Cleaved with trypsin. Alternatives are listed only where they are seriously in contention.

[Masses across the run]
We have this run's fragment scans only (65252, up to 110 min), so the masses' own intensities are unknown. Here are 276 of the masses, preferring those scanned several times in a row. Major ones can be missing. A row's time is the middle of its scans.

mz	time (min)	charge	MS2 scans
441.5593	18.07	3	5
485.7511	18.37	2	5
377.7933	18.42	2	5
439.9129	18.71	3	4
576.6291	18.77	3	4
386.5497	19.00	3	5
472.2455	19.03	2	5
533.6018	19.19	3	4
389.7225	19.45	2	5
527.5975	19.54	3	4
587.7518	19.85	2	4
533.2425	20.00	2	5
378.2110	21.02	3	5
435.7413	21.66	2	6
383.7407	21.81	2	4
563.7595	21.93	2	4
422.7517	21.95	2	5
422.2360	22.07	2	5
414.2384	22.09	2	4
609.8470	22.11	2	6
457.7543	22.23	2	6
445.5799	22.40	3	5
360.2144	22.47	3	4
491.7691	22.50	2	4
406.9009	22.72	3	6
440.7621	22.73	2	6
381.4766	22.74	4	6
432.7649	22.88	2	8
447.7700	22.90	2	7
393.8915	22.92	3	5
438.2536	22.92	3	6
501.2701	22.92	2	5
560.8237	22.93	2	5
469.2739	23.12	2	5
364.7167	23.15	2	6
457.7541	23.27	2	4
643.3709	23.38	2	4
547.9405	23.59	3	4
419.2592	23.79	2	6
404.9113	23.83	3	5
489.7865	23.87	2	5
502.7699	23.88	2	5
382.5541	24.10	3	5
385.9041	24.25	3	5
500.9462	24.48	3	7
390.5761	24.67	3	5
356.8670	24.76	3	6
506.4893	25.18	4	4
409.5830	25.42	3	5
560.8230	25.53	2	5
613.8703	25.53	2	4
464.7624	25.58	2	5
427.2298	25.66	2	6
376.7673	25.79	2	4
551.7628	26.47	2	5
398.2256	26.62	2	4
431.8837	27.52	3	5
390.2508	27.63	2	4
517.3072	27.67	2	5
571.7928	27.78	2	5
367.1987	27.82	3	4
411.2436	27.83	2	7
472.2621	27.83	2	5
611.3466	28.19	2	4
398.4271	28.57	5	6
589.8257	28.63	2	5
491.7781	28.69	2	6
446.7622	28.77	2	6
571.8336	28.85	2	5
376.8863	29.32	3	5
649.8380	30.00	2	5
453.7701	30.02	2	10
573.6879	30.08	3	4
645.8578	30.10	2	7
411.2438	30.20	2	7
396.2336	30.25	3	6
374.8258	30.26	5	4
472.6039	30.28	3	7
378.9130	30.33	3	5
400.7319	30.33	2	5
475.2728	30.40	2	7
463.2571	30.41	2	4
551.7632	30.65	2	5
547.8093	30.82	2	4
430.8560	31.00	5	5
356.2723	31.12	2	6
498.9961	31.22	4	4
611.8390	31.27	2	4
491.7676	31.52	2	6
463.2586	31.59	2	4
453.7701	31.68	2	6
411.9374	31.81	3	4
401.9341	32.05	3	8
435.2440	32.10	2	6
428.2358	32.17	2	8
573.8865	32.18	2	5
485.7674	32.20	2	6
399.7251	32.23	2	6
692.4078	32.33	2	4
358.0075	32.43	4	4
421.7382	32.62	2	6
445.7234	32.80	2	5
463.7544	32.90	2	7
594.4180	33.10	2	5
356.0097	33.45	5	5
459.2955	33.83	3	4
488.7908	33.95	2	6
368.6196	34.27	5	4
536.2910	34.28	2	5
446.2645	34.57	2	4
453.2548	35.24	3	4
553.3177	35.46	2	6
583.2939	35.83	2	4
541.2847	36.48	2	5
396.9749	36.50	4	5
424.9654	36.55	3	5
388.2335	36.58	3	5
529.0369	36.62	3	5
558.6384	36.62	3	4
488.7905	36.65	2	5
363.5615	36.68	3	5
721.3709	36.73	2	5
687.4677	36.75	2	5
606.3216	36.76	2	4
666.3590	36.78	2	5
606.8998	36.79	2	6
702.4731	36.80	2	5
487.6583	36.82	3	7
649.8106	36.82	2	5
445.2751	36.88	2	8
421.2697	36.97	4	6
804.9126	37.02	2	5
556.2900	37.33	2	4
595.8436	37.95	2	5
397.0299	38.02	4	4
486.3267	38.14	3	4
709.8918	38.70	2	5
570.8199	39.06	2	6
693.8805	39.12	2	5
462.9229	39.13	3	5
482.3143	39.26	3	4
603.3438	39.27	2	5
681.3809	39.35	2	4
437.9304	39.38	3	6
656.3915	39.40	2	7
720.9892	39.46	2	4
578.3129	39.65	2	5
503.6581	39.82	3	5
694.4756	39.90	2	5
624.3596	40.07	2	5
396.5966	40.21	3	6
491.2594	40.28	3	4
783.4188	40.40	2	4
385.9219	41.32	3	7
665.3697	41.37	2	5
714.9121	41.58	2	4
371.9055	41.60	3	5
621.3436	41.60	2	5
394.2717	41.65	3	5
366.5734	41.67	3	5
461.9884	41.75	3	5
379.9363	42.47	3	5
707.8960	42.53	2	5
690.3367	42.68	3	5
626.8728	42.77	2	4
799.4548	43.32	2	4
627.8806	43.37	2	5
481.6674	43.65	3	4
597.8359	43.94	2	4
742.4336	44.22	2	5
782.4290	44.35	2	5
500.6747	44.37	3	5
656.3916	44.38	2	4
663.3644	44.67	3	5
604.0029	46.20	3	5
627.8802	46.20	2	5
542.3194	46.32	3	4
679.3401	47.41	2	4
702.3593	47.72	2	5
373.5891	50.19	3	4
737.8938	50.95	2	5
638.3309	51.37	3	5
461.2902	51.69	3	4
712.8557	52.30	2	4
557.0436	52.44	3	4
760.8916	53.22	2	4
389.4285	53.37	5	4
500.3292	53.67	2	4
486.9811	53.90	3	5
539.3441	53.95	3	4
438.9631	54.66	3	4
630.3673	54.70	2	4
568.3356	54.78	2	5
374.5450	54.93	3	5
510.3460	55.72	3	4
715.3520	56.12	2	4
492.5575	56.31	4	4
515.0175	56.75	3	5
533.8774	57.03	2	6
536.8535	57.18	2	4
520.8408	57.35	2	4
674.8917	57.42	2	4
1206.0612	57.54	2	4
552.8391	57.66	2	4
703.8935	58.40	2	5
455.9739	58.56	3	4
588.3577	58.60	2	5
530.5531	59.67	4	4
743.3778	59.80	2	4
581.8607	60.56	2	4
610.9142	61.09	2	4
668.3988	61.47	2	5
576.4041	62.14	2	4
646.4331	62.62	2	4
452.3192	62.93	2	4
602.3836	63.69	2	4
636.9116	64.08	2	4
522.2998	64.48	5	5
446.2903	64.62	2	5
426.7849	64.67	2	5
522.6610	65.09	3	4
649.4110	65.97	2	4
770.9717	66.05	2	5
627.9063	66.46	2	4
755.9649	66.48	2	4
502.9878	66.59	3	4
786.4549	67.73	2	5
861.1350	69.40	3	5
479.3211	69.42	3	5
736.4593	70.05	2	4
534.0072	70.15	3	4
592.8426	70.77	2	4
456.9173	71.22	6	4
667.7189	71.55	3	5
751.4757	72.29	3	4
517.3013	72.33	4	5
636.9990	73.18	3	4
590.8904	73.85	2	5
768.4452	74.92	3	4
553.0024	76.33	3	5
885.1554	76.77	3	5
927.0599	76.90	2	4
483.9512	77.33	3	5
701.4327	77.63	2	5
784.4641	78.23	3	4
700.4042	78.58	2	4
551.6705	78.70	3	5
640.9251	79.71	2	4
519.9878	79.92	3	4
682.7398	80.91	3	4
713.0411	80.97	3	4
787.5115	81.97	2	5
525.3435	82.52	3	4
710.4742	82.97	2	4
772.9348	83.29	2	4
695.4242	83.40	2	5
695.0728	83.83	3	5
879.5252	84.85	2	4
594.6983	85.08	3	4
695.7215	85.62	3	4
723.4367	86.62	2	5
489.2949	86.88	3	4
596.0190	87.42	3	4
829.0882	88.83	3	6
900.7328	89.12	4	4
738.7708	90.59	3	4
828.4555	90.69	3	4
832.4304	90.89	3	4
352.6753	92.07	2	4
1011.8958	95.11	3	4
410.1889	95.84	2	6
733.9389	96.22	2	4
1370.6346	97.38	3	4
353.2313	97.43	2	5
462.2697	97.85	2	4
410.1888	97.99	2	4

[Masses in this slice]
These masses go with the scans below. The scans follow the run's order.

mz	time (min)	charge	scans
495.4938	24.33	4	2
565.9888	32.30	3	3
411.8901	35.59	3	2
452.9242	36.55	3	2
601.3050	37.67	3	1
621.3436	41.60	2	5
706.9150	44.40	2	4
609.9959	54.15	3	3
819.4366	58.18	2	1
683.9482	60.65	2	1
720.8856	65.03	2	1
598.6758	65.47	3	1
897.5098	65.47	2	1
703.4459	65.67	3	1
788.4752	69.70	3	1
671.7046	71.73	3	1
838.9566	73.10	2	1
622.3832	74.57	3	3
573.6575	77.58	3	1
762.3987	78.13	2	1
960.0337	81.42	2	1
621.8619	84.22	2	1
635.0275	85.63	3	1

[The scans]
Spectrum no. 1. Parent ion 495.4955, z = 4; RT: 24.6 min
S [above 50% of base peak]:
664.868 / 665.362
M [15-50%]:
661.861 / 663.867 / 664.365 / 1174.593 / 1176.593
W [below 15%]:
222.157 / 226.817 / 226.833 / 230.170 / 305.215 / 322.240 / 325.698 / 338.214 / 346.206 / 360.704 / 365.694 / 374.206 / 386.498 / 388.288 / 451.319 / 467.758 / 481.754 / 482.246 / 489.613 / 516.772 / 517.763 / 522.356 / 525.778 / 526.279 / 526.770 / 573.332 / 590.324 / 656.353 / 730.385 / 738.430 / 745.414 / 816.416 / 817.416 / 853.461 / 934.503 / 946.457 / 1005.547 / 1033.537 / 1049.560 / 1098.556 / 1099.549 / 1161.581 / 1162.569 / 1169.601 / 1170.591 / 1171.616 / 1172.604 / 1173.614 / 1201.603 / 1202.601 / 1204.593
Peaks accounted for: nothing assigned
ID: no confident match

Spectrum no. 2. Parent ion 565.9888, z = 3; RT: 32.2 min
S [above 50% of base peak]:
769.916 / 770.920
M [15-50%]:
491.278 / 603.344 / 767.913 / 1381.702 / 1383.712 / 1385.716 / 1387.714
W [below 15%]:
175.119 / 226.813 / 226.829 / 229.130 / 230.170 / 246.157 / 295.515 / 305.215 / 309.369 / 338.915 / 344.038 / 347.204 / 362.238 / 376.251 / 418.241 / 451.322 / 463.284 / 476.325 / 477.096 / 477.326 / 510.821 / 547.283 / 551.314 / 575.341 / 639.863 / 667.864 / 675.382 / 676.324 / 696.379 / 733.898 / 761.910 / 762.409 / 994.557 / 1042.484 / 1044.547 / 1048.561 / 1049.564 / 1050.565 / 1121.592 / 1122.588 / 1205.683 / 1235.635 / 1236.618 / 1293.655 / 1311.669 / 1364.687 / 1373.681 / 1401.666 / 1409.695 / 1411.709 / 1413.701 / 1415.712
Peaks accounted for:
m/z 175.119: y(1)+ +R
m/z 246.157: y(2)+ +A
m/z 347.204: y(3)+ +T
m/z 418.241: y(4)+ +A
m/z 547.283: y(5)+ +E
m/z 676.324: y(6)+ +E
m/z 1205.683: y(8)+ +PK(tmtpro)
m/z 603.344: y(8)++
m/z 667.864: y(9)++ +E
m/z 362.238: b(1)+ +(tmtpro)-G
m/z 491.278: b(2)+ +E
m/z 510.821: b(4)++ +PK(tmtpro)
m/z 575.341: b(5)++ +E
m/z 639.863: b(6)++ +E
m/z 675.382: b(7)++ +A
m/z 229.130: y(2)-NH3+
m/z 463.284: a(2)+
m/z 305.215: intact tag
ID: (tmtpro)-GEPK(tmtpro)EEATAR, 0.99

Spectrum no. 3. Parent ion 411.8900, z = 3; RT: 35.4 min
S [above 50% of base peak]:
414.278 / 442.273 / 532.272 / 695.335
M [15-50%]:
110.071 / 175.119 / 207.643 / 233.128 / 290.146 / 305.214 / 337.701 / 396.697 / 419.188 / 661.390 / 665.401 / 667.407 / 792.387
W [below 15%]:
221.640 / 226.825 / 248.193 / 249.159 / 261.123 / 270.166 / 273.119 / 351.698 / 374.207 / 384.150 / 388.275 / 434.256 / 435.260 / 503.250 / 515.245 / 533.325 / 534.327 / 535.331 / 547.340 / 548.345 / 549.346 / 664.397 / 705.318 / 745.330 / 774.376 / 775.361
Peaks accounted for:
m/z 175.119: y(1)+ +R
m/z 290.146: y(2)+ +D
m/z 419.188: y(3)+ +E
m/z 532.272: y(4)+ +L
m/z 695.335: y(5)+ +Y
m/z 792.387: y(6)+ +P
m/z 396.697: y(6)++
m/z 442.273: b(1)+ +(tmtpro)-H
m/z 221.640: b(1)++
m/z 270.166: b(2)++ +P
m/z 351.698: b(3)++ +Y
m/z 273.119: y(2)-NH3+
m/z 515.245: y(4)-NH3+
m/z 774.376: y(6)-H2O+
m/z 775.361: y(6)-NH3+
m/z 414.278: a(1)+
m/z 233.128: int(PY-CO)
m/z 261.123: int(PY)
m/z 374.207: int(PYL)
m/z 503.250: int(PYLE)
m/z 110.071: immonium H
m/z 305.214: intact tag
ID: (tmtpro)-HPYLEDR, 0.99

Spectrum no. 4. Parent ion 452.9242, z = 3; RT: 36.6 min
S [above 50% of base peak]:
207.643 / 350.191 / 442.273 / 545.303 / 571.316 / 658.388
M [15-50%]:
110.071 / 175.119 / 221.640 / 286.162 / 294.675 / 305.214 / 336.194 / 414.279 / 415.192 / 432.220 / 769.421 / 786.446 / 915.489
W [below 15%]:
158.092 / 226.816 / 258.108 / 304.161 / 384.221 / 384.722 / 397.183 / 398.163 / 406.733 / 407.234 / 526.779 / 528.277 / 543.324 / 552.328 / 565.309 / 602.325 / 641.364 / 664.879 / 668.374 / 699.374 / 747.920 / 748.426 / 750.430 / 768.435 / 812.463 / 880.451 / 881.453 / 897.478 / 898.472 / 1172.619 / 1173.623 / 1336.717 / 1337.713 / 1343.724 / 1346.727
Peaks accounted for:
m/z 175.119: y(1)+ +R
m/z 304.161: y(2)+ +E
m/z 432.220: y(3)+ +Q
m/z 545.303: y(4)+ +L
m/z 658.388: y(5)+ +L
m/z 786.446: y(6)+ +Q
m/z 915.489: y(7)+ +E
m/z 442.273: b(1)+ +(tmtpro)-H
m/z 221.640: b(1)++
m/z 571.316: b(2)+ +E
m/z 286.162: b(2)++
m/z 699.374: b(3)+ +Q
m/z 350.191: b(3)++
m/z 812.463: b(4)+ +L
m/z 406.733: b(4)++
m/z 158.092: y(1)-NH3+
m/z 415.192: y(3)-NH3+
m/z 528.277: y(4)-NH3+
m/z 641.364: y(5)-NH3+
m/z 768.435: y(6)-H2O+
m/z 769.421: y(6)-NH3+
m/z 384.722: y(6)-H2O++
m/z 897.478: y(7)-H2O+
m/z 414.279: a(1)+
m/z 543.324: a(2)+
m/z 258.108: int(EQ)
m/z 110.071: immonium H
m/z 305.214: intact tag
m/z 407.234: b(4)++ isotope
ID: (tmtpro)-HEQLLQER, 0.99

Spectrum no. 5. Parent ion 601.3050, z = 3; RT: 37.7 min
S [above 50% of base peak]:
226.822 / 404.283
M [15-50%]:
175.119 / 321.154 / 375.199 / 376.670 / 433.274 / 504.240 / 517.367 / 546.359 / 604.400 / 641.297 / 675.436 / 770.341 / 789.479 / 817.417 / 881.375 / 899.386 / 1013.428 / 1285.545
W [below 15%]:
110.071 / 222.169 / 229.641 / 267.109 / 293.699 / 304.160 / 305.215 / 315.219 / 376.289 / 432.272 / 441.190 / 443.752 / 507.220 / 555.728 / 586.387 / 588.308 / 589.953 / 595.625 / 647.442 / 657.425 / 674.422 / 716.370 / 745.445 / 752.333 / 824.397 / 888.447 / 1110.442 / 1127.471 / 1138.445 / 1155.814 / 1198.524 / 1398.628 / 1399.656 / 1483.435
Peaks accounted for:
m/z 175.119: y(1)+ +R
m/z 304.160: y(2)+ +E
m/z 375.199: y(3)+ +A
m/z 504.240: y(4)+ +E
m/z 641.297: y(5)+ +H
m/z 321.154: y(5)++
m/z 770.341: y(6)+ +E
m/z 899.386: y(7)+ +E
m/z 1013.428: y(8)+ +N
m/z 507.220: y(8)++
m/z 1127.471: y(9)+ +N
m/z 1285.545: y(11)+ +SA
m/z 1398.628: y(12)+ +L
m/z 404.283: b(1)+ +(tmtpro)-V
m/z 517.367: b(2)+ +L
m/z 604.400: b(3)+ +S
m/z 675.436: b(4)+ +A
m/z 789.479: b(5)+ +N
m/z 752.333: y(6)-H2O+
m/z 376.670: y(6)-H2O++
m/z 881.375: y(7)-H2O+
m/z 441.190: y(7)-H2O++
m/z 1110.442: y(9)-NH3+
m/z 555.728: y(9)-NH3++
m/z 586.387: b(3)-H2O+
m/z 657.425: b(4)-H2O+
m/z 376.289: a(1)+
m/z 647.442: a(4)+
m/z 595.625: parent-NH3+++
m/z 267.109: int(EH)
m/z 110.071: immonium H
m/z 305.215: intact tag
ID: (tmtpro)-VLSANNEEHEAER, 0.99
Probably co-isolated: (tmtpro)-QLQQNATQAEVNR, charge 3, m/z 601.99; its peaks: b(2)+ 546.359, y(5)+ 588.308, y(6)+ 716.370, y(7)+ 817.417, y(8)+ 888.447

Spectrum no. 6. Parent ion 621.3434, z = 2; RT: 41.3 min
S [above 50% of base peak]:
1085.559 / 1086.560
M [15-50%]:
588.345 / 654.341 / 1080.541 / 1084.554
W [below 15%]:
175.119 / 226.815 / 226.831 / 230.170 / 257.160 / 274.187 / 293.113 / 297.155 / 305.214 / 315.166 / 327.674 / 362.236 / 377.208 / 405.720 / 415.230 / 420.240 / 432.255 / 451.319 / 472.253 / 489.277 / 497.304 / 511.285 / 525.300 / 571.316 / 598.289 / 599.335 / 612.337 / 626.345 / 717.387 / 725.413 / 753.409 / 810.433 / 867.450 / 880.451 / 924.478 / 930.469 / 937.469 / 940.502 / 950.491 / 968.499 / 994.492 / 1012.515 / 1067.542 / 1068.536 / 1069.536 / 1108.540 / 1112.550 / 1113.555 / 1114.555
Peaks accounted for:
m/z 175.119: y(1)+ +R
m/z 274.187: y(2)+ +V
m/z 432.255: y(4)+ +GT
m/z 489.277: y(5)+ +G
m/z 588.345: y(6)+ +V
m/z 717.387: y(7)+ +E
m/z 880.451: y(8)+ +Y
m/z 362.236: b(1)+ +(tmtpro)-G
m/z 525.300: b(2)+ +Y
m/z 654.341: b(3)+ +E
m/z 753.409: b(4)+ +V
m/z 810.433: b(5)+ +G
m/z 867.450: b(6)+ +G
m/z 968.499: b(7)+ +T
m/z 257.160: y(2)-NH3+
m/z 415.230: y(4)-NH3+
m/z 472.253: y(5)-NH3+
m/z 571.316: y(6)-NH3+
m/z 950.491: b(7)-H2O+
m/z 497.304: a(2)+
m/z 626.345: a(3)+
m/z 725.413: a(4)+
m/z 940.502: a(7)+
m/z 612.337: parent-H2O++
m/z 315.166: int(VGGT)
m/z 305.214: intact tag
ID: (tmtpro)-GYEVGGTVR, 0.99

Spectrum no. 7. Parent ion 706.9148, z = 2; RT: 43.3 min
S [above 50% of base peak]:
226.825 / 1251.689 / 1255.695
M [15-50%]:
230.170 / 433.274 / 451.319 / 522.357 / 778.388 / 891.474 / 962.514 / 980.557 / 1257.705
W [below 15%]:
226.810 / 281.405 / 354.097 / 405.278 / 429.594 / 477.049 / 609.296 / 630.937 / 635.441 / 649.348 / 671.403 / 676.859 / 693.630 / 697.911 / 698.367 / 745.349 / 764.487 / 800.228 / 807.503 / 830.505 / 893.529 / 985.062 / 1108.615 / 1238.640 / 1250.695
Peaks accounted for:
m/z 451.319: y(1)+ +K(tmtpro)
m/z 522.357: y(2)+ +A
m/z 635.441: y(3)+ +L
m/z 764.487: y(4)+ +E
m/z 893.529: y(5)+ +E
m/z 980.557: y(6)+ +S
m/z 433.274: b(1)+ +(tmtpro)-Q
m/z 649.348: b(3)+ +SE
m/z 778.388: b(4)+ +E
m/z 891.474: b(5)+ +L
m/z 962.514: b(6)+ +A
m/z 405.278: a(1)+
m/z 697.911: parent-H2O++
ID: (tmtpro)-QSEELAK(tmtpro), 0.99

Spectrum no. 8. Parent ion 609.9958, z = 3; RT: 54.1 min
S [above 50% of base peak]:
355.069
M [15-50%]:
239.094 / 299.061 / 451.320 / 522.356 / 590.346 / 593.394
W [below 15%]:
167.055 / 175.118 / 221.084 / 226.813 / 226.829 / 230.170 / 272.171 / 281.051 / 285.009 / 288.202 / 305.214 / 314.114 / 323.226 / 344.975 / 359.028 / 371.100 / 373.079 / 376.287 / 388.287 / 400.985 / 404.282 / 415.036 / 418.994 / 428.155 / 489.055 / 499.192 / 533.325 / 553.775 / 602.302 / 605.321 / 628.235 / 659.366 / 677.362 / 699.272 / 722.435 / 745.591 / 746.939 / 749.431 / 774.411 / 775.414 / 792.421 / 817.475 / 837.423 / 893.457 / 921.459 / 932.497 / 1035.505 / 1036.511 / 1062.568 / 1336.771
Peaks accounted for:
m/z 451.320: y(1)+ +K(tmtpro)
m/z 522.356: y(2)+ +A
m/z 593.394: y(3)+ +A
m/z 722.435: y(4)+ +E
m/z 404.282: b(1)+ +(tmtpro)-V
m/z 533.325: b(2)+ +E
m/z 590.346: b(3)+ +G
m/z 792.421: b(4)+ +W(ox)
m/z 921.459: b(5)+ +E
m/z 1035.505: b(6)+ +N
m/z 774.411: b(4)-H2O+
m/z 376.287: a(1)+
m/z 305.214: intact tag
m/z 1036.511: b(6)+ isotope
ID: (tmtpro)-VEGW(ox)ENAEAAK(tmtpro), 0.90

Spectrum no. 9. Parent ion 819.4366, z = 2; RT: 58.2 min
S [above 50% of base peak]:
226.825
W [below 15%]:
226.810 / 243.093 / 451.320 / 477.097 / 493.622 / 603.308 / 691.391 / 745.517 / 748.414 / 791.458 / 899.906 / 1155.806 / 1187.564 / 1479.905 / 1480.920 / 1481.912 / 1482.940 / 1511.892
Peaks accounted for: nothing assigned
ID: unassigned

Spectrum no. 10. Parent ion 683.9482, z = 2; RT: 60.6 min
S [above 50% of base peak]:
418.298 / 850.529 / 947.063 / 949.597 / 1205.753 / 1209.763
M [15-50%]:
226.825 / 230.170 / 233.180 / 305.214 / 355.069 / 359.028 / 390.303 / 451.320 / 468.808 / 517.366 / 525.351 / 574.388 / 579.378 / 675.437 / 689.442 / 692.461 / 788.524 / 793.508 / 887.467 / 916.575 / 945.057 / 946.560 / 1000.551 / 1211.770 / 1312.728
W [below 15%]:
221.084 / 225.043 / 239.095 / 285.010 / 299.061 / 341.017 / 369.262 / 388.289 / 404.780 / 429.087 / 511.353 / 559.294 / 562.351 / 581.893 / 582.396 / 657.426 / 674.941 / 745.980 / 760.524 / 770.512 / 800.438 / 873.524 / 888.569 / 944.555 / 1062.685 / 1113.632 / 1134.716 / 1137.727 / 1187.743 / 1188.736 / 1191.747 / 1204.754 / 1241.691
Peaks accounted for:
m/z 451.320: y(1)+ +K(tmtpro)
m/z 579.378: y(2)+ +Q
m/z 692.461: y(3)+ +I
m/z 793.508: y(4)+ +T
m/z 850.529: y(5)+ +G
m/z 949.597: y(6)+ +V
m/z 418.298: b(1)+ +(tmtpro)-I
m/z 517.366: b(2)+ +V
m/z 574.388: b(3)+ +G
m/z 675.437: b(4)+ +T
m/z 788.524: b(5)+ +I
m/z 916.575: b(6)+ +Q
m/z 562.351: y(2)-NH3+
m/z 657.426: b(4)-H2O+
m/z 770.512: b(5)-H2O+
m/z 390.303: a(1)+
m/z 760.524: a(5)+
m/z 674.941: parent-H2O++
m/z 305.214: intact tag
ID: (tmtpro)-IVGTIQK(tmtpro), 0.99
Probably co-isolated: (tmtpro)-K(tmtpro)AQLLSQIQQQR, charge 3, m/z 683.75; its peaks: y(4)+ 559.294, y(6)+ 800.438, y(7)+ 887.467, y(8)+ 1000.551, y(9)+ 1113.632, y(10)+ 1241.691, y(11)+ 1312.728

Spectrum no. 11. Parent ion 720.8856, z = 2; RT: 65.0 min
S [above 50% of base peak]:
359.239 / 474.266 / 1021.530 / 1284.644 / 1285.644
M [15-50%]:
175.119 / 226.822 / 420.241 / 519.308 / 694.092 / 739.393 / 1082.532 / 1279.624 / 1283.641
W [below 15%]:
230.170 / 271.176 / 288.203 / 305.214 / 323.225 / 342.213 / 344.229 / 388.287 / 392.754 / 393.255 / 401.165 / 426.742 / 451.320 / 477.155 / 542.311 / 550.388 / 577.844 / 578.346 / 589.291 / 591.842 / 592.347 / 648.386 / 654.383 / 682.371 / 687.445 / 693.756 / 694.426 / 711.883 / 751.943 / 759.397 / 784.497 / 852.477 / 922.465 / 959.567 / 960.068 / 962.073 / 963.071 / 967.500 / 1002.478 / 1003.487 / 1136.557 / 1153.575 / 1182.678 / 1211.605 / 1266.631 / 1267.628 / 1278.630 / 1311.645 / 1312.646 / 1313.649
Peaks accounted for:
m/z 175.119: y(1)+ +R
m/z 288.203: y(2)+ +L
m/z 359.239: y(3)+ +A
m/z 474.266: y(4)+ +D
m/z 589.291: y(5)+ +D
m/z 759.397: y(7)+ +GI
m/z 922.465: y(8)+ +Y
m/z 1021.530: y(9)+ +V
m/z 420.241: b(1)+ +(tmtpro)-D
m/z 519.308: b(2)+ +V
m/z 682.371: b(3)+ +Y
m/z 739.393: b(4)+ +G
m/z 852.477: b(5)+ +I
m/z 967.500: b(6)+ +D
m/z 1082.532: b(7)+ +D
m/z 1153.575: b(8)+ +A
m/z 271.176: y(2)-NH3+
m/z 342.213: y(3)-NH3+
m/z 654.383: a(3)+
m/z 711.883: parent-H2O++
m/z 401.165: int(GIDD)
m/z 305.214: intact tag
ID: (tmtpro)-DVYGIDDALR, 0.99

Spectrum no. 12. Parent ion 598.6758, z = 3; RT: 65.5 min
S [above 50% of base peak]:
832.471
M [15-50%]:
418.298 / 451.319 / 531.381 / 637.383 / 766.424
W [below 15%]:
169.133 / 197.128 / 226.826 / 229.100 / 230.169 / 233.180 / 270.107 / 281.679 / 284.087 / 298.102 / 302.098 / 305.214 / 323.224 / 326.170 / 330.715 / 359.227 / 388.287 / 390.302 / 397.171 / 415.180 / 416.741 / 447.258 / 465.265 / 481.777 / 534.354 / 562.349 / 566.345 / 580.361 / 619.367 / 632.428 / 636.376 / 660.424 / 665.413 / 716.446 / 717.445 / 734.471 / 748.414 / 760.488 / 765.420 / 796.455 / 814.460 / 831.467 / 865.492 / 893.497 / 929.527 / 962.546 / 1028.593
Peaks accounted for:
m/z 451.319: y(1)+ +K(tmtpro)
m/z 580.361: y(2)+ +E
m/z 637.383: y(3)+ +G
m/z 766.424: y(4)+ +E
m/z 865.492: y(5)+ +V
m/z 962.546: y(6)+ +P
m/z 481.777: y(6)++
m/z 418.298: b(1)+ +(tmtpro)-I
m/z 531.381: b(2)+ +L
m/z 660.424: b(3)+ +E
m/z 717.445: b(4)+ +G
m/z 832.471: b(5)+ +D
m/z 929.527: b(6)+ +P
m/z 1028.593: b(7)+ +V
m/z 562.349: y(2)-H2O+
m/z 281.679: y(2)-H2O++
m/z 619.367: y(3)-H2O+
m/z 748.414: y(4)-H2O+
m/z 814.460: b(5)-H2O+
m/z 390.302: a(1)+
m/z 632.428: a(3)+
m/z 169.133: int(PV-CO)
m/z 197.128: int(PV)
m/z 270.107: int(GDP)
m/z 284.087: int(EGD-H2O)
m/z 302.098: int(EGD)
m/z 326.170: int(PVE)
m/z 415.180: int(LEGD)
m/z 305.214: intact tag
ID: (tmtpro)-ILEGDPVEGEK(tmtpro), 0.99

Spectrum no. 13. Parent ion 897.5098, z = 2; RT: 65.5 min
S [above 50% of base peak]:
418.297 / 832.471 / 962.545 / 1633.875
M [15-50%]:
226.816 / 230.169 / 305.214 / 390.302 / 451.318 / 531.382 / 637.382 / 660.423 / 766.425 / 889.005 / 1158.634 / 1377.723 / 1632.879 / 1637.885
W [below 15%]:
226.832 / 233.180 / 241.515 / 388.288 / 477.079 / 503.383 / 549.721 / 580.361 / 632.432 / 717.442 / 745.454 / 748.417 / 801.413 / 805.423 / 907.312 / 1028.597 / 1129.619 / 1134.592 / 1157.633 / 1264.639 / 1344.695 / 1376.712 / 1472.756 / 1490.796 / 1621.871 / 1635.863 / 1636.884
Same neutral mass as scan 12, at another charge and at about the same time. Recurring here: scan 12's b(4)+, b(5)+, b(7)+, y(1)+, y(2)+, y(3)+, y(4)+ and y(6)+.
Peaks accounted for:
m/z 451.318: y(1)+ +K(tmtpro)
m/z 580.361: y(2)+ +E
m/z 637.382: y(3)+ +G
m/z 766.425: y(4)+ +E
m/z 962.545: y(6)+ +PV
m/z 1134.592: y(8)+ +GD
m/z 1376.712: y(10)+ +LE
m/z 418.297: b(1)+ +(tmtpro)-I
m/z 531.382: b(2)+ +L
m/z 660.423: b(3)+ +E
m/z 717.442: b(4)+ +G
m/z 832.471: b(5)+ +D
m/z 1028.597: b(7)+ +PV
m/z 1157.633: b(8)+ +E
m/z 748.417: y(4)-H2O+
m/z 390.302: a(1)+
m/z 503.383: a(2)+
m/z 632.432: a(3)+
m/z 305.214: intact tag
ID: (tmtpro)-ILEGDPVEGEK(tmtpro), 0.99

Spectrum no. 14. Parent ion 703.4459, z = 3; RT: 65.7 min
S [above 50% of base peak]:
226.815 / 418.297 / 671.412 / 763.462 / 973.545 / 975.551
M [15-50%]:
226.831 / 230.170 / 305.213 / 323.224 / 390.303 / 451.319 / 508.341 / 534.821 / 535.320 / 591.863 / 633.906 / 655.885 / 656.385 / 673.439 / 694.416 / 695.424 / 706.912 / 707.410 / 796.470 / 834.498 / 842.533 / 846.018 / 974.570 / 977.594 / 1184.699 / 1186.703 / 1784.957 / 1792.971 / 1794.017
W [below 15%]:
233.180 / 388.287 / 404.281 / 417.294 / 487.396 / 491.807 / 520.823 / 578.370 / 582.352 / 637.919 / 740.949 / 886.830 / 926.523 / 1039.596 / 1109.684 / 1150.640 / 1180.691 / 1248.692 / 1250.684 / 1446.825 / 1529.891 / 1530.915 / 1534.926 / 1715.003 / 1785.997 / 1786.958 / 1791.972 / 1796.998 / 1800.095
Peaks accounted for:
m/z 451.319: y(1)+ +K(tmtpro)
m/z 763.462: y(4)+ +PSQ
m/z 834.498: y(5)+ +A
m/z 633.906: y(6)++ +K(tmtpro)
m/z 740.949: y(8)++ +VD
m/z 846.018: y(10)++ +PI
m/z 418.297: b(1)+ +(tmtpro)-L
m/z 842.533: b(5)+
m/z 637.919: b(6)++ +K(tmtpro)
m/z 673.439: b(7)++ +A
m/z 390.303: a(1)+
m/z 305.213: intact tag
ID: (tmtpro)-LPIVDK(tmtpro)APSQK(tmtpro), 0.99

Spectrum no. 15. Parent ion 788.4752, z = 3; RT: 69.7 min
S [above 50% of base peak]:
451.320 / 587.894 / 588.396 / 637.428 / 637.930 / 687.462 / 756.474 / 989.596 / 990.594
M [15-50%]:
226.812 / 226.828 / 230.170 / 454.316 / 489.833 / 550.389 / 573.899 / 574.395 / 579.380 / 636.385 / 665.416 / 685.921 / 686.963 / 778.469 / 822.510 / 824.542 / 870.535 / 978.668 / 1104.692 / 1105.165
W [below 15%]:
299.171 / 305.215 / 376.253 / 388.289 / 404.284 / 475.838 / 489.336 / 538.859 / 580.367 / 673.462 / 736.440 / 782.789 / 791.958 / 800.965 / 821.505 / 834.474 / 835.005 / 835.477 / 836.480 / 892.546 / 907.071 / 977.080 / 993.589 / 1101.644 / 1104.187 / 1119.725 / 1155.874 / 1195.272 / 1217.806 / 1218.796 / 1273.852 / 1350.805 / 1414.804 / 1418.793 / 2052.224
Peaks accounted for:
m/z 451.320: y(1)+ +K(tmtpro)
m/z 579.380: y(2)+ +Q
m/z 892.546: y(5)+ +EAL
m/z 993.589: y(6)+ +T
m/z 376.253: b(1)+ +(tmtpro)-A
m/z 636.385: b(6)++
m/z 685.921: b(7)++ +V
m/z 736.440: b(8)++ +T
m/z 800.965: b(9)++ +E
m/z 836.480: b(10)++ +A
m/z 791.958: b(9)-H2O++
m/z 305.215: intact tag
ID: (tmtpro)-AK(tmtpro)NFTTVTEALQK(tmtpro), 0.90
Probably co-isolated: (tmtpro)-VAK(tmtpro)APVVVPAGVDVK(tmtpro), charge 3, m/z 787.84; its peaks: y(2)+ 550.389, y(3)+ 665.416, y(5)+ 821.505, y(7)+ 989.596, b(7)+ 1273.852

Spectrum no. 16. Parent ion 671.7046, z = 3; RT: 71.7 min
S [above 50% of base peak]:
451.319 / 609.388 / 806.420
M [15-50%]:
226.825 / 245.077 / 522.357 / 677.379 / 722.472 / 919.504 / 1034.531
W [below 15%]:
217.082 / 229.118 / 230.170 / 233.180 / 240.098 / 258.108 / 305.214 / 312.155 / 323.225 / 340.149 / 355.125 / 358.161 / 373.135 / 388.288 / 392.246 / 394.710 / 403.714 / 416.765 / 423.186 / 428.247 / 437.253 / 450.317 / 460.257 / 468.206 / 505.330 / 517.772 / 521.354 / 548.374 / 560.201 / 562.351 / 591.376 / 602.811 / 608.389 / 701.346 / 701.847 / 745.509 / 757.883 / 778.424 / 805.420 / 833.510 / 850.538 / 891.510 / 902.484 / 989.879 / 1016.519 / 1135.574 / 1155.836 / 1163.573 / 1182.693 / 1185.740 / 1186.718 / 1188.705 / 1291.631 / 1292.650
Peaks accounted for:
m/z 451.319: y(1)+ +K(tmtpro)
m/z 522.357: y(2)+ +A
m/z 609.388: y(3)+ +S
m/z 722.472: y(4)+ +L
m/z 850.538: y(5)+ +Q
m/z 392.246: b(1)+ +(tmtpro)-S
m/z 505.330: b(2)+ +L
m/z 562.351: b(3)+ +G
m/z 677.379: b(4)+ +D
m/z 806.420: b(5)+ +E
m/z 919.504: b(6)+ +I
m/z 1034.531: b(7)+ +D
m/z 1163.573: b(8)+ +E
m/z 1291.631: b(9)+ +Q
m/z 591.376: y(3)-H2O+
m/z 833.510: y(5)-NH3+
m/z 416.765: y(5)-H2O++
m/z 1016.519: b(7)-H2O+
m/z 778.424: a(5)+
m/z 891.510: a(6)+
m/z 1135.574: a(8)+
m/z 217.082: int(DE-CO)
m/z 229.118: int(ID)
m/z 240.098: int(EQ-H2O)
m/z 245.077: int(DE)
m/z 258.108: int(EQ)
m/z 340.149: int(DEI-H2O)
m/z 355.125: int(DEQ-H2O)
m/z 358.161: int(DEI)
m/z 373.135: int(DEQ)
m/z 305.214: intact tag
ID: (tmtpro)-SLGDEIDEQLSAK(tmtpro), 0.99

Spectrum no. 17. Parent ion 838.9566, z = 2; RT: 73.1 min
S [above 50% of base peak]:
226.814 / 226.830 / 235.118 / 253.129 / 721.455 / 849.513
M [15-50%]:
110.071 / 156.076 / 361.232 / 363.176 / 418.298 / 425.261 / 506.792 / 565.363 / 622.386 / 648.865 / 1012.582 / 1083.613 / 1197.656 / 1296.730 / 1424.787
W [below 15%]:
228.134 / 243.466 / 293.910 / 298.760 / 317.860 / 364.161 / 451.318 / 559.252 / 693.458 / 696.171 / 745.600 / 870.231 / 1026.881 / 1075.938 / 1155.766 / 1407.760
Peaks accounted for:
m/z 156.076: y(1)+ +H
m/z 253.129: y(2)+ +P
m/z 418.298: b(1)+ +(tmtpro)-L
m/z 565.363: b(2)+ +F
m/z 622.386: b(3)+ +G
m/z 721.455: b(4)+ +V
m/z 849.513: b(5)+ +Q
m/z 1012.582: b(6)+ +Y
m/z 1083.613: b(7)+ +A
m/z 1197.656: b(8)+ +N
m/z 1296.730: b(9)+ +V
m/z 1424.787: b(10)+ +Q
m/z 235.118: y(2)-H2O+
m/z 363.176: y(3)-H2O+
m/z 364.161: y(3)-NH3+
m/z 1407.760: b(10)-NH3+
m/z 693.458: a(4)+
m/z 228.134: int(VQ)
m/z 110.071: immonium H
ID: (tmtpro)-LFGVQYANVQPH, 0.99

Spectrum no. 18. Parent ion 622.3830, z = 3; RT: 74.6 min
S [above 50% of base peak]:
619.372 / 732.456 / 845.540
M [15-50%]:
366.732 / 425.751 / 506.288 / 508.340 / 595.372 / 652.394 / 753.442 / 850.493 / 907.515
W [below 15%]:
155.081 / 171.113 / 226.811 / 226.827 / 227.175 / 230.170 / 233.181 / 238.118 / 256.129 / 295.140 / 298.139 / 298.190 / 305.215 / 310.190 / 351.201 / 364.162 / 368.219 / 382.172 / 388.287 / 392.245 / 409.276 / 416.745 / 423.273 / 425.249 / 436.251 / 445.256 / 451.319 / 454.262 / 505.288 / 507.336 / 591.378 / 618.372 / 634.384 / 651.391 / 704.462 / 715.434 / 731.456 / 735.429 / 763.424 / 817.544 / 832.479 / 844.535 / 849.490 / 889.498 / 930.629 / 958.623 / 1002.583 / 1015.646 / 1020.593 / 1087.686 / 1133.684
Peaks accounted for:
m/z 451.319: y(1)+ +K(tmtpro)
m/z 508.340: y(2)+ +G
m/z 595.372: y(3)+ +S
m/z 298.190: y(3)++
m/z 652.394: y(4)+ +G
m/z 753.442: y(5)+ +T
m/z 850.493: y(6)+ +P
m/z 425.751: y(6)++
m/z 907.515: y(7)+ +G
m/z 454.262: y(7)++
m/z 1020.593: y(8)+ +I
m/z 1133.684: y(9)+ +L
m/z 392.245: b(1)+ +(tmtpro)-S
m/z 506.288: b(2)+ +N
m/z 619.372: b(3)+ +I
m/z 732.456: b(4)+ +L
m/z 845.540: b(5)+ +L
m/z 958.623: b(6)+ +I
m/z 1015.646: b(7)+ +G
m/z 634.384: y(4)-H2O+
m/z 735.429: y(5)-H2O+
m/z 368.219: y(5)-H2O++
m/z 832.479: y(6)-H2O+
m/z 416.745: y(6)-H2O++
m/z 889.498: y(7)-H2O+
m/z 445.256: y(7)-H2O++
m/z 1002.583: y(8)-H2O+
m/z 715.434: b(4)-NH3+
m/z 591.378: a(3)+
m/z 704.462: a(4)+
m/z 817.544: a(5)+
m/z 930.629: a(6)+
m/z 155.081: int(GP)
m/z 171.113: int(IG)
m/z 227.175: int(IL)
m/z 238.118: int(GPT-H2O)
m/z 256.129: int(GPT)
m/z 305.215: intact tag
ID: (tmtpro)-SNILLIGPTGSGK(tmtpro), 0.99

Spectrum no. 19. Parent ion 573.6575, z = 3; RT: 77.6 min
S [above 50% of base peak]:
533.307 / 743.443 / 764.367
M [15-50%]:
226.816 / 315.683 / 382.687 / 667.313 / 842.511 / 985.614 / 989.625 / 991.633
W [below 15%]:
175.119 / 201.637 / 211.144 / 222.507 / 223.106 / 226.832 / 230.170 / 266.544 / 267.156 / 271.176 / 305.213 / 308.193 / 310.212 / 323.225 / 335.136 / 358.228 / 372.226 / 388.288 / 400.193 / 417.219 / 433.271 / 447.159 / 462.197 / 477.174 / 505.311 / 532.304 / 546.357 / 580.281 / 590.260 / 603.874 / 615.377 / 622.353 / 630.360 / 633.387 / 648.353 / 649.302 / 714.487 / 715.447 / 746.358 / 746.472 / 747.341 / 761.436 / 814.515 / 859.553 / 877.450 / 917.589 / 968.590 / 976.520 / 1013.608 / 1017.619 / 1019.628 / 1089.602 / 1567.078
Peaks accounted for:
m/z 175.119: y(1)+ +R
m/z 417.219: y(4)+ +NGA
m/z 580.281: y(5)+ +Y
m/z 667.313: y(6)+ +S
m/z 764.367: y(7)+ +P
m/z 382.687: y(7)++
m/z 877.450: y(8)+ +I
m/z 976.520: y(9)+ +V
m/z 1089.602: y(10)+ +I
m/z 533.307: b(2)+ +(tmtpro)-PM
m/z 630.360: b(3)+ +P
m/z 743.443: b(4)+ +I
m/z 842.511: b(5)+ +V
m/z 400.193: y(4)-NH3+
m/z 649.302: y(6)-H2O+
m/z 746.358: y(7)-H2O+
m/z 747.341: y(7)-NH3+
m/z 505.311: a(2)+
m/z 715.447: a(4)+
m/z 814.515: a(5)+
m/z 211.144: int(PI)
m/z 310.212: int(PIV)
m/z 335.136: int(YNG)
m/z 462.197: int(PSYN)
m/z 590.260: int(PSYNGA)
m/z 305.213: intact tag
ID: (tmtpro)-PMPIVIPSYNGAR, 0.99

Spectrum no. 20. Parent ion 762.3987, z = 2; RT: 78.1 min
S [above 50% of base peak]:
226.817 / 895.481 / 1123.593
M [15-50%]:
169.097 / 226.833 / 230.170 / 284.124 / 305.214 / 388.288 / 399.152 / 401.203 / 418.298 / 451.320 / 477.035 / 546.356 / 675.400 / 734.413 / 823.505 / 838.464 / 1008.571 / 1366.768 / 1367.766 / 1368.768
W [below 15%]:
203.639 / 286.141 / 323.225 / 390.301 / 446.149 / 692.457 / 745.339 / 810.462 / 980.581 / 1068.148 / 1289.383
Peaks accounted for:
m/z 401.203: y(4)+
m/z 418.298: b(1)+ +(tmtpro)-L
m/z 546.356: b(2)+ +Q
m/z 675.400: b(3)+ +E
m/z 838.464: b(4)+ +Y
m/z 895.481: b(5)+ +G
m/z 1008.571: b(6)+ +I
m/z 1123.593: b(7)+ +D
m/z 286.141: y(3)-H2O+
m/z 390.301: a(1)+
m/z 810.462: a(4)+
m/z 284.124: int(DPA)
m/z 399.152: int(DPAD)
m/z 305.214: intact tag
ID: (tmtpro)-LQEYGIDPADV, 0.99

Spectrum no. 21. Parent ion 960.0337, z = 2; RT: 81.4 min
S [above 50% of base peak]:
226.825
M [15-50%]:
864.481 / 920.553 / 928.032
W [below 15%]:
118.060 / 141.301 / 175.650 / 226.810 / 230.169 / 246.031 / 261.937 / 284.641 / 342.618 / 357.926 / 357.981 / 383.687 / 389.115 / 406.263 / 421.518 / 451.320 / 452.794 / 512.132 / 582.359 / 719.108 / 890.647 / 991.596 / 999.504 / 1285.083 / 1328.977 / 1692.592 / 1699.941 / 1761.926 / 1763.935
Peaks accounted for:
m/z 451.320: y(1)+ +K(tmtpro)
m/z 582.359: y(2)+ +M
m/z 920.553: y(5)+ +PLQ
m/z 991.596: y(6)+ +A
m/z 406.263: b(1)+ +(tmtpro)-T
m/z 999.504: b(6)+
m/z 864.481: b(5)-CH4SO+
m/z 928.032: parent-CH4SO++
ID: (tmtpro)-TM(ox)LFDAPLQMK(tmtpro), 0.99

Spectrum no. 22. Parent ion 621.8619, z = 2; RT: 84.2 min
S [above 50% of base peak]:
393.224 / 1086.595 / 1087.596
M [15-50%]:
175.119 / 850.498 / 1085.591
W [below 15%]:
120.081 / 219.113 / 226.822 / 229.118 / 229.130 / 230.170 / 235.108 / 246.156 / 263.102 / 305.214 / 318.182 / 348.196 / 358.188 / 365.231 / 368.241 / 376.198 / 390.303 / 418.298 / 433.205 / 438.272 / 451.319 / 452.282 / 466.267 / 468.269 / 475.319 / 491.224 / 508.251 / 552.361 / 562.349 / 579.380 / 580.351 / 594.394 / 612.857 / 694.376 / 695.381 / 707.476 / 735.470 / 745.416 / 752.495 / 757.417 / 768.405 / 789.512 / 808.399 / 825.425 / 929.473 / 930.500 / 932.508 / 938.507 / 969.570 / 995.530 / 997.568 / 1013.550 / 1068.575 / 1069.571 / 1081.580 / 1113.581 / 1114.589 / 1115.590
Peaks accounted for:
m/z 175.119: y(1)+ +R
m/z 246.156: y(2)+ +A
m/z 393.224: y(3)+ +F
m/z 508.251: y(4)+ +D
m/z 768.405: y(6)+ +FI
m/z 825.425: y(7)+ +G
m/z 418.298: b(1)+ +(tmtpro)-L
m/z 475.319: b(2)+ +G
m/z 735.470: b(4)+ +FI
m/z 850.498: b(5)+ +D
m/z 997.568: b(6)+ +F
m/z 229.130: y(2)-NH3+
m/z 376.198: y(3)-NH3+
m/z 491.224: y(4)-NH3+
m/z 808.399: y(7)-NH3+
m/z 390.303: a(1)+
m/z 594.394: a(3)+
m/z 707.476: a(4)+
m/z 969.570: a(6)+
m/z 612.857: parent-H2O++
m/z 318.182: int(GFI)
m/z 433.205: int(GFID)
m/z 120.081: immonium F
m/z 305.214: intact tag
ID: (tmtpro)-LGFIDFAR, 0.99

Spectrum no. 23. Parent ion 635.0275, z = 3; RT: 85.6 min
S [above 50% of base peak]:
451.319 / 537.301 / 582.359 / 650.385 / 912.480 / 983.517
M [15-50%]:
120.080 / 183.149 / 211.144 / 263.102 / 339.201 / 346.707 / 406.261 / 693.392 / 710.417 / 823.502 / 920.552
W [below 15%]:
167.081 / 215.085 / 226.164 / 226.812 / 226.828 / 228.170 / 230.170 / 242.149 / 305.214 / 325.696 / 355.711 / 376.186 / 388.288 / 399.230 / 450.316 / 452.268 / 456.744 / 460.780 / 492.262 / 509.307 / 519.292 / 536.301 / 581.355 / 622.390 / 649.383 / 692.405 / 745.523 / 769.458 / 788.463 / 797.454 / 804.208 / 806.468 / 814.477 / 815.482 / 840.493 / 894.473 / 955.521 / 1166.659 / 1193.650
Relative to scan 21, the neutral mass is about 15.99 Da lighter. Shared peaks include scan 21's b(1)+, y(1)+, y(2)+ and y(5)+. Shifted by that mass: that scan's b(6)+ to 983.517.
Peaks accounted for:
m/z 451.319: y(1)+ +K(tmtpro)
m/z 226.164: y(1)++
m/z 582.359: y(2)+ +M
m/z 710.417: y(3)+ +Q
m/z 355.711: y(3)++
m/z 823.502: y(4)+ +L
m/z 920.552: y(5)+ +P
m/z 460.780: y(5)++
m/z 406.261: b(1)+ +(tmtpro)-T
m/z 537.301: b(2)+ +M
m/z 650.385: b(3)+ +L
m/z 797.454: b(4)+ +F
m/z 912.480: b(5)+ +D
m/z 983.517: b(6)+ +A
m/z 1193.650: b(8)+ +PL
m/z 692.405: y(3)-H2O+
m/z 693.392: y(3)-NH3+
m/z 806.468: y(4)-NH3+
m/z 452.268: y(5)-NH3++
m/z 519.292: b(2)-H2O+
m/z 894.473: b(5)-H2O+
m/z 509.307: a(2)+
m/z 622.390: a(3)+
m/z 769.458: a(4)+
m/z 955.521: a(6)+
m/z 183.149: int(PL-CO)
m/z 211.144: int(PL)
m/z 242.149: int(LQ)
m/z 263.102: int(FD)
m/z 339.201: int(PLQ)
m/z 376.186: int(LFD)
m/z 120.080: immonium F
m/z 305.214: intact tag
ID: (tmtpro)-TMLFDAPLQMK(tmtpro), 0.99

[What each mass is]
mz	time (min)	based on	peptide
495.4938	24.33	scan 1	unlabelled
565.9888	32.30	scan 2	(tmtpro)-GEPK(tmtpro)EEATAR
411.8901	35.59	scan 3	(tmtpro)-HPYLEDR
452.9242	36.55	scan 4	(tmtpro)-HEQLLQER
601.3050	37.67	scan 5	(tmtpro)-VLSANNEEHEAER
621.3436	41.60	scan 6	(tmtpro)-GYEVGGTVR
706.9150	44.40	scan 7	(tmtpro)-QSEELAK(tmtpro)
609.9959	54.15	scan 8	(tmtpro)-VEGW(ox)ENAEAAK(tmtpro)
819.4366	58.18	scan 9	unlabelled
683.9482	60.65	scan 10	(tmtpro)-IVGTIQK(tmtpro)
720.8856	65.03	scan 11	(tmtpro)-DVYGIDDALR
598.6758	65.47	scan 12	(tmtpro)-ILEGDPVEGEK(tmtpro)
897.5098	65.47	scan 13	(tmtpro)-ILEGDPVEGEK(tmtpro)
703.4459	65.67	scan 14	(tmtpro)-LPIVDK(tmtpro)APSQK(tmtpro)
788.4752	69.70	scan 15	(tmtpro)-AK(tmtpro)NFTTVTEALQK(tmtpro)
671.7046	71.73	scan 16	(tmtpro)-SLGDEIDEQLSAK(tmtpro)
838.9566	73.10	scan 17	(tmtpro)-LFGVQYANVQPH
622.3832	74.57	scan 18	(tmtpro)-SNILLIGPTGSGK(tmtpro)
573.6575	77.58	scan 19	(tmtpro)-PMPIVIPSYNGAR
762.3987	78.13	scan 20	(tmtpro)-LQEYGIDPADV
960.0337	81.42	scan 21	(tmtpro)-TM(ox)LFDAPLQMK(tmtpro)
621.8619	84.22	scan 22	(tmtpro)-LGFIDFAR
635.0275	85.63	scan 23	(tmtpro)-TMLFDAPLQMK(tmtpro)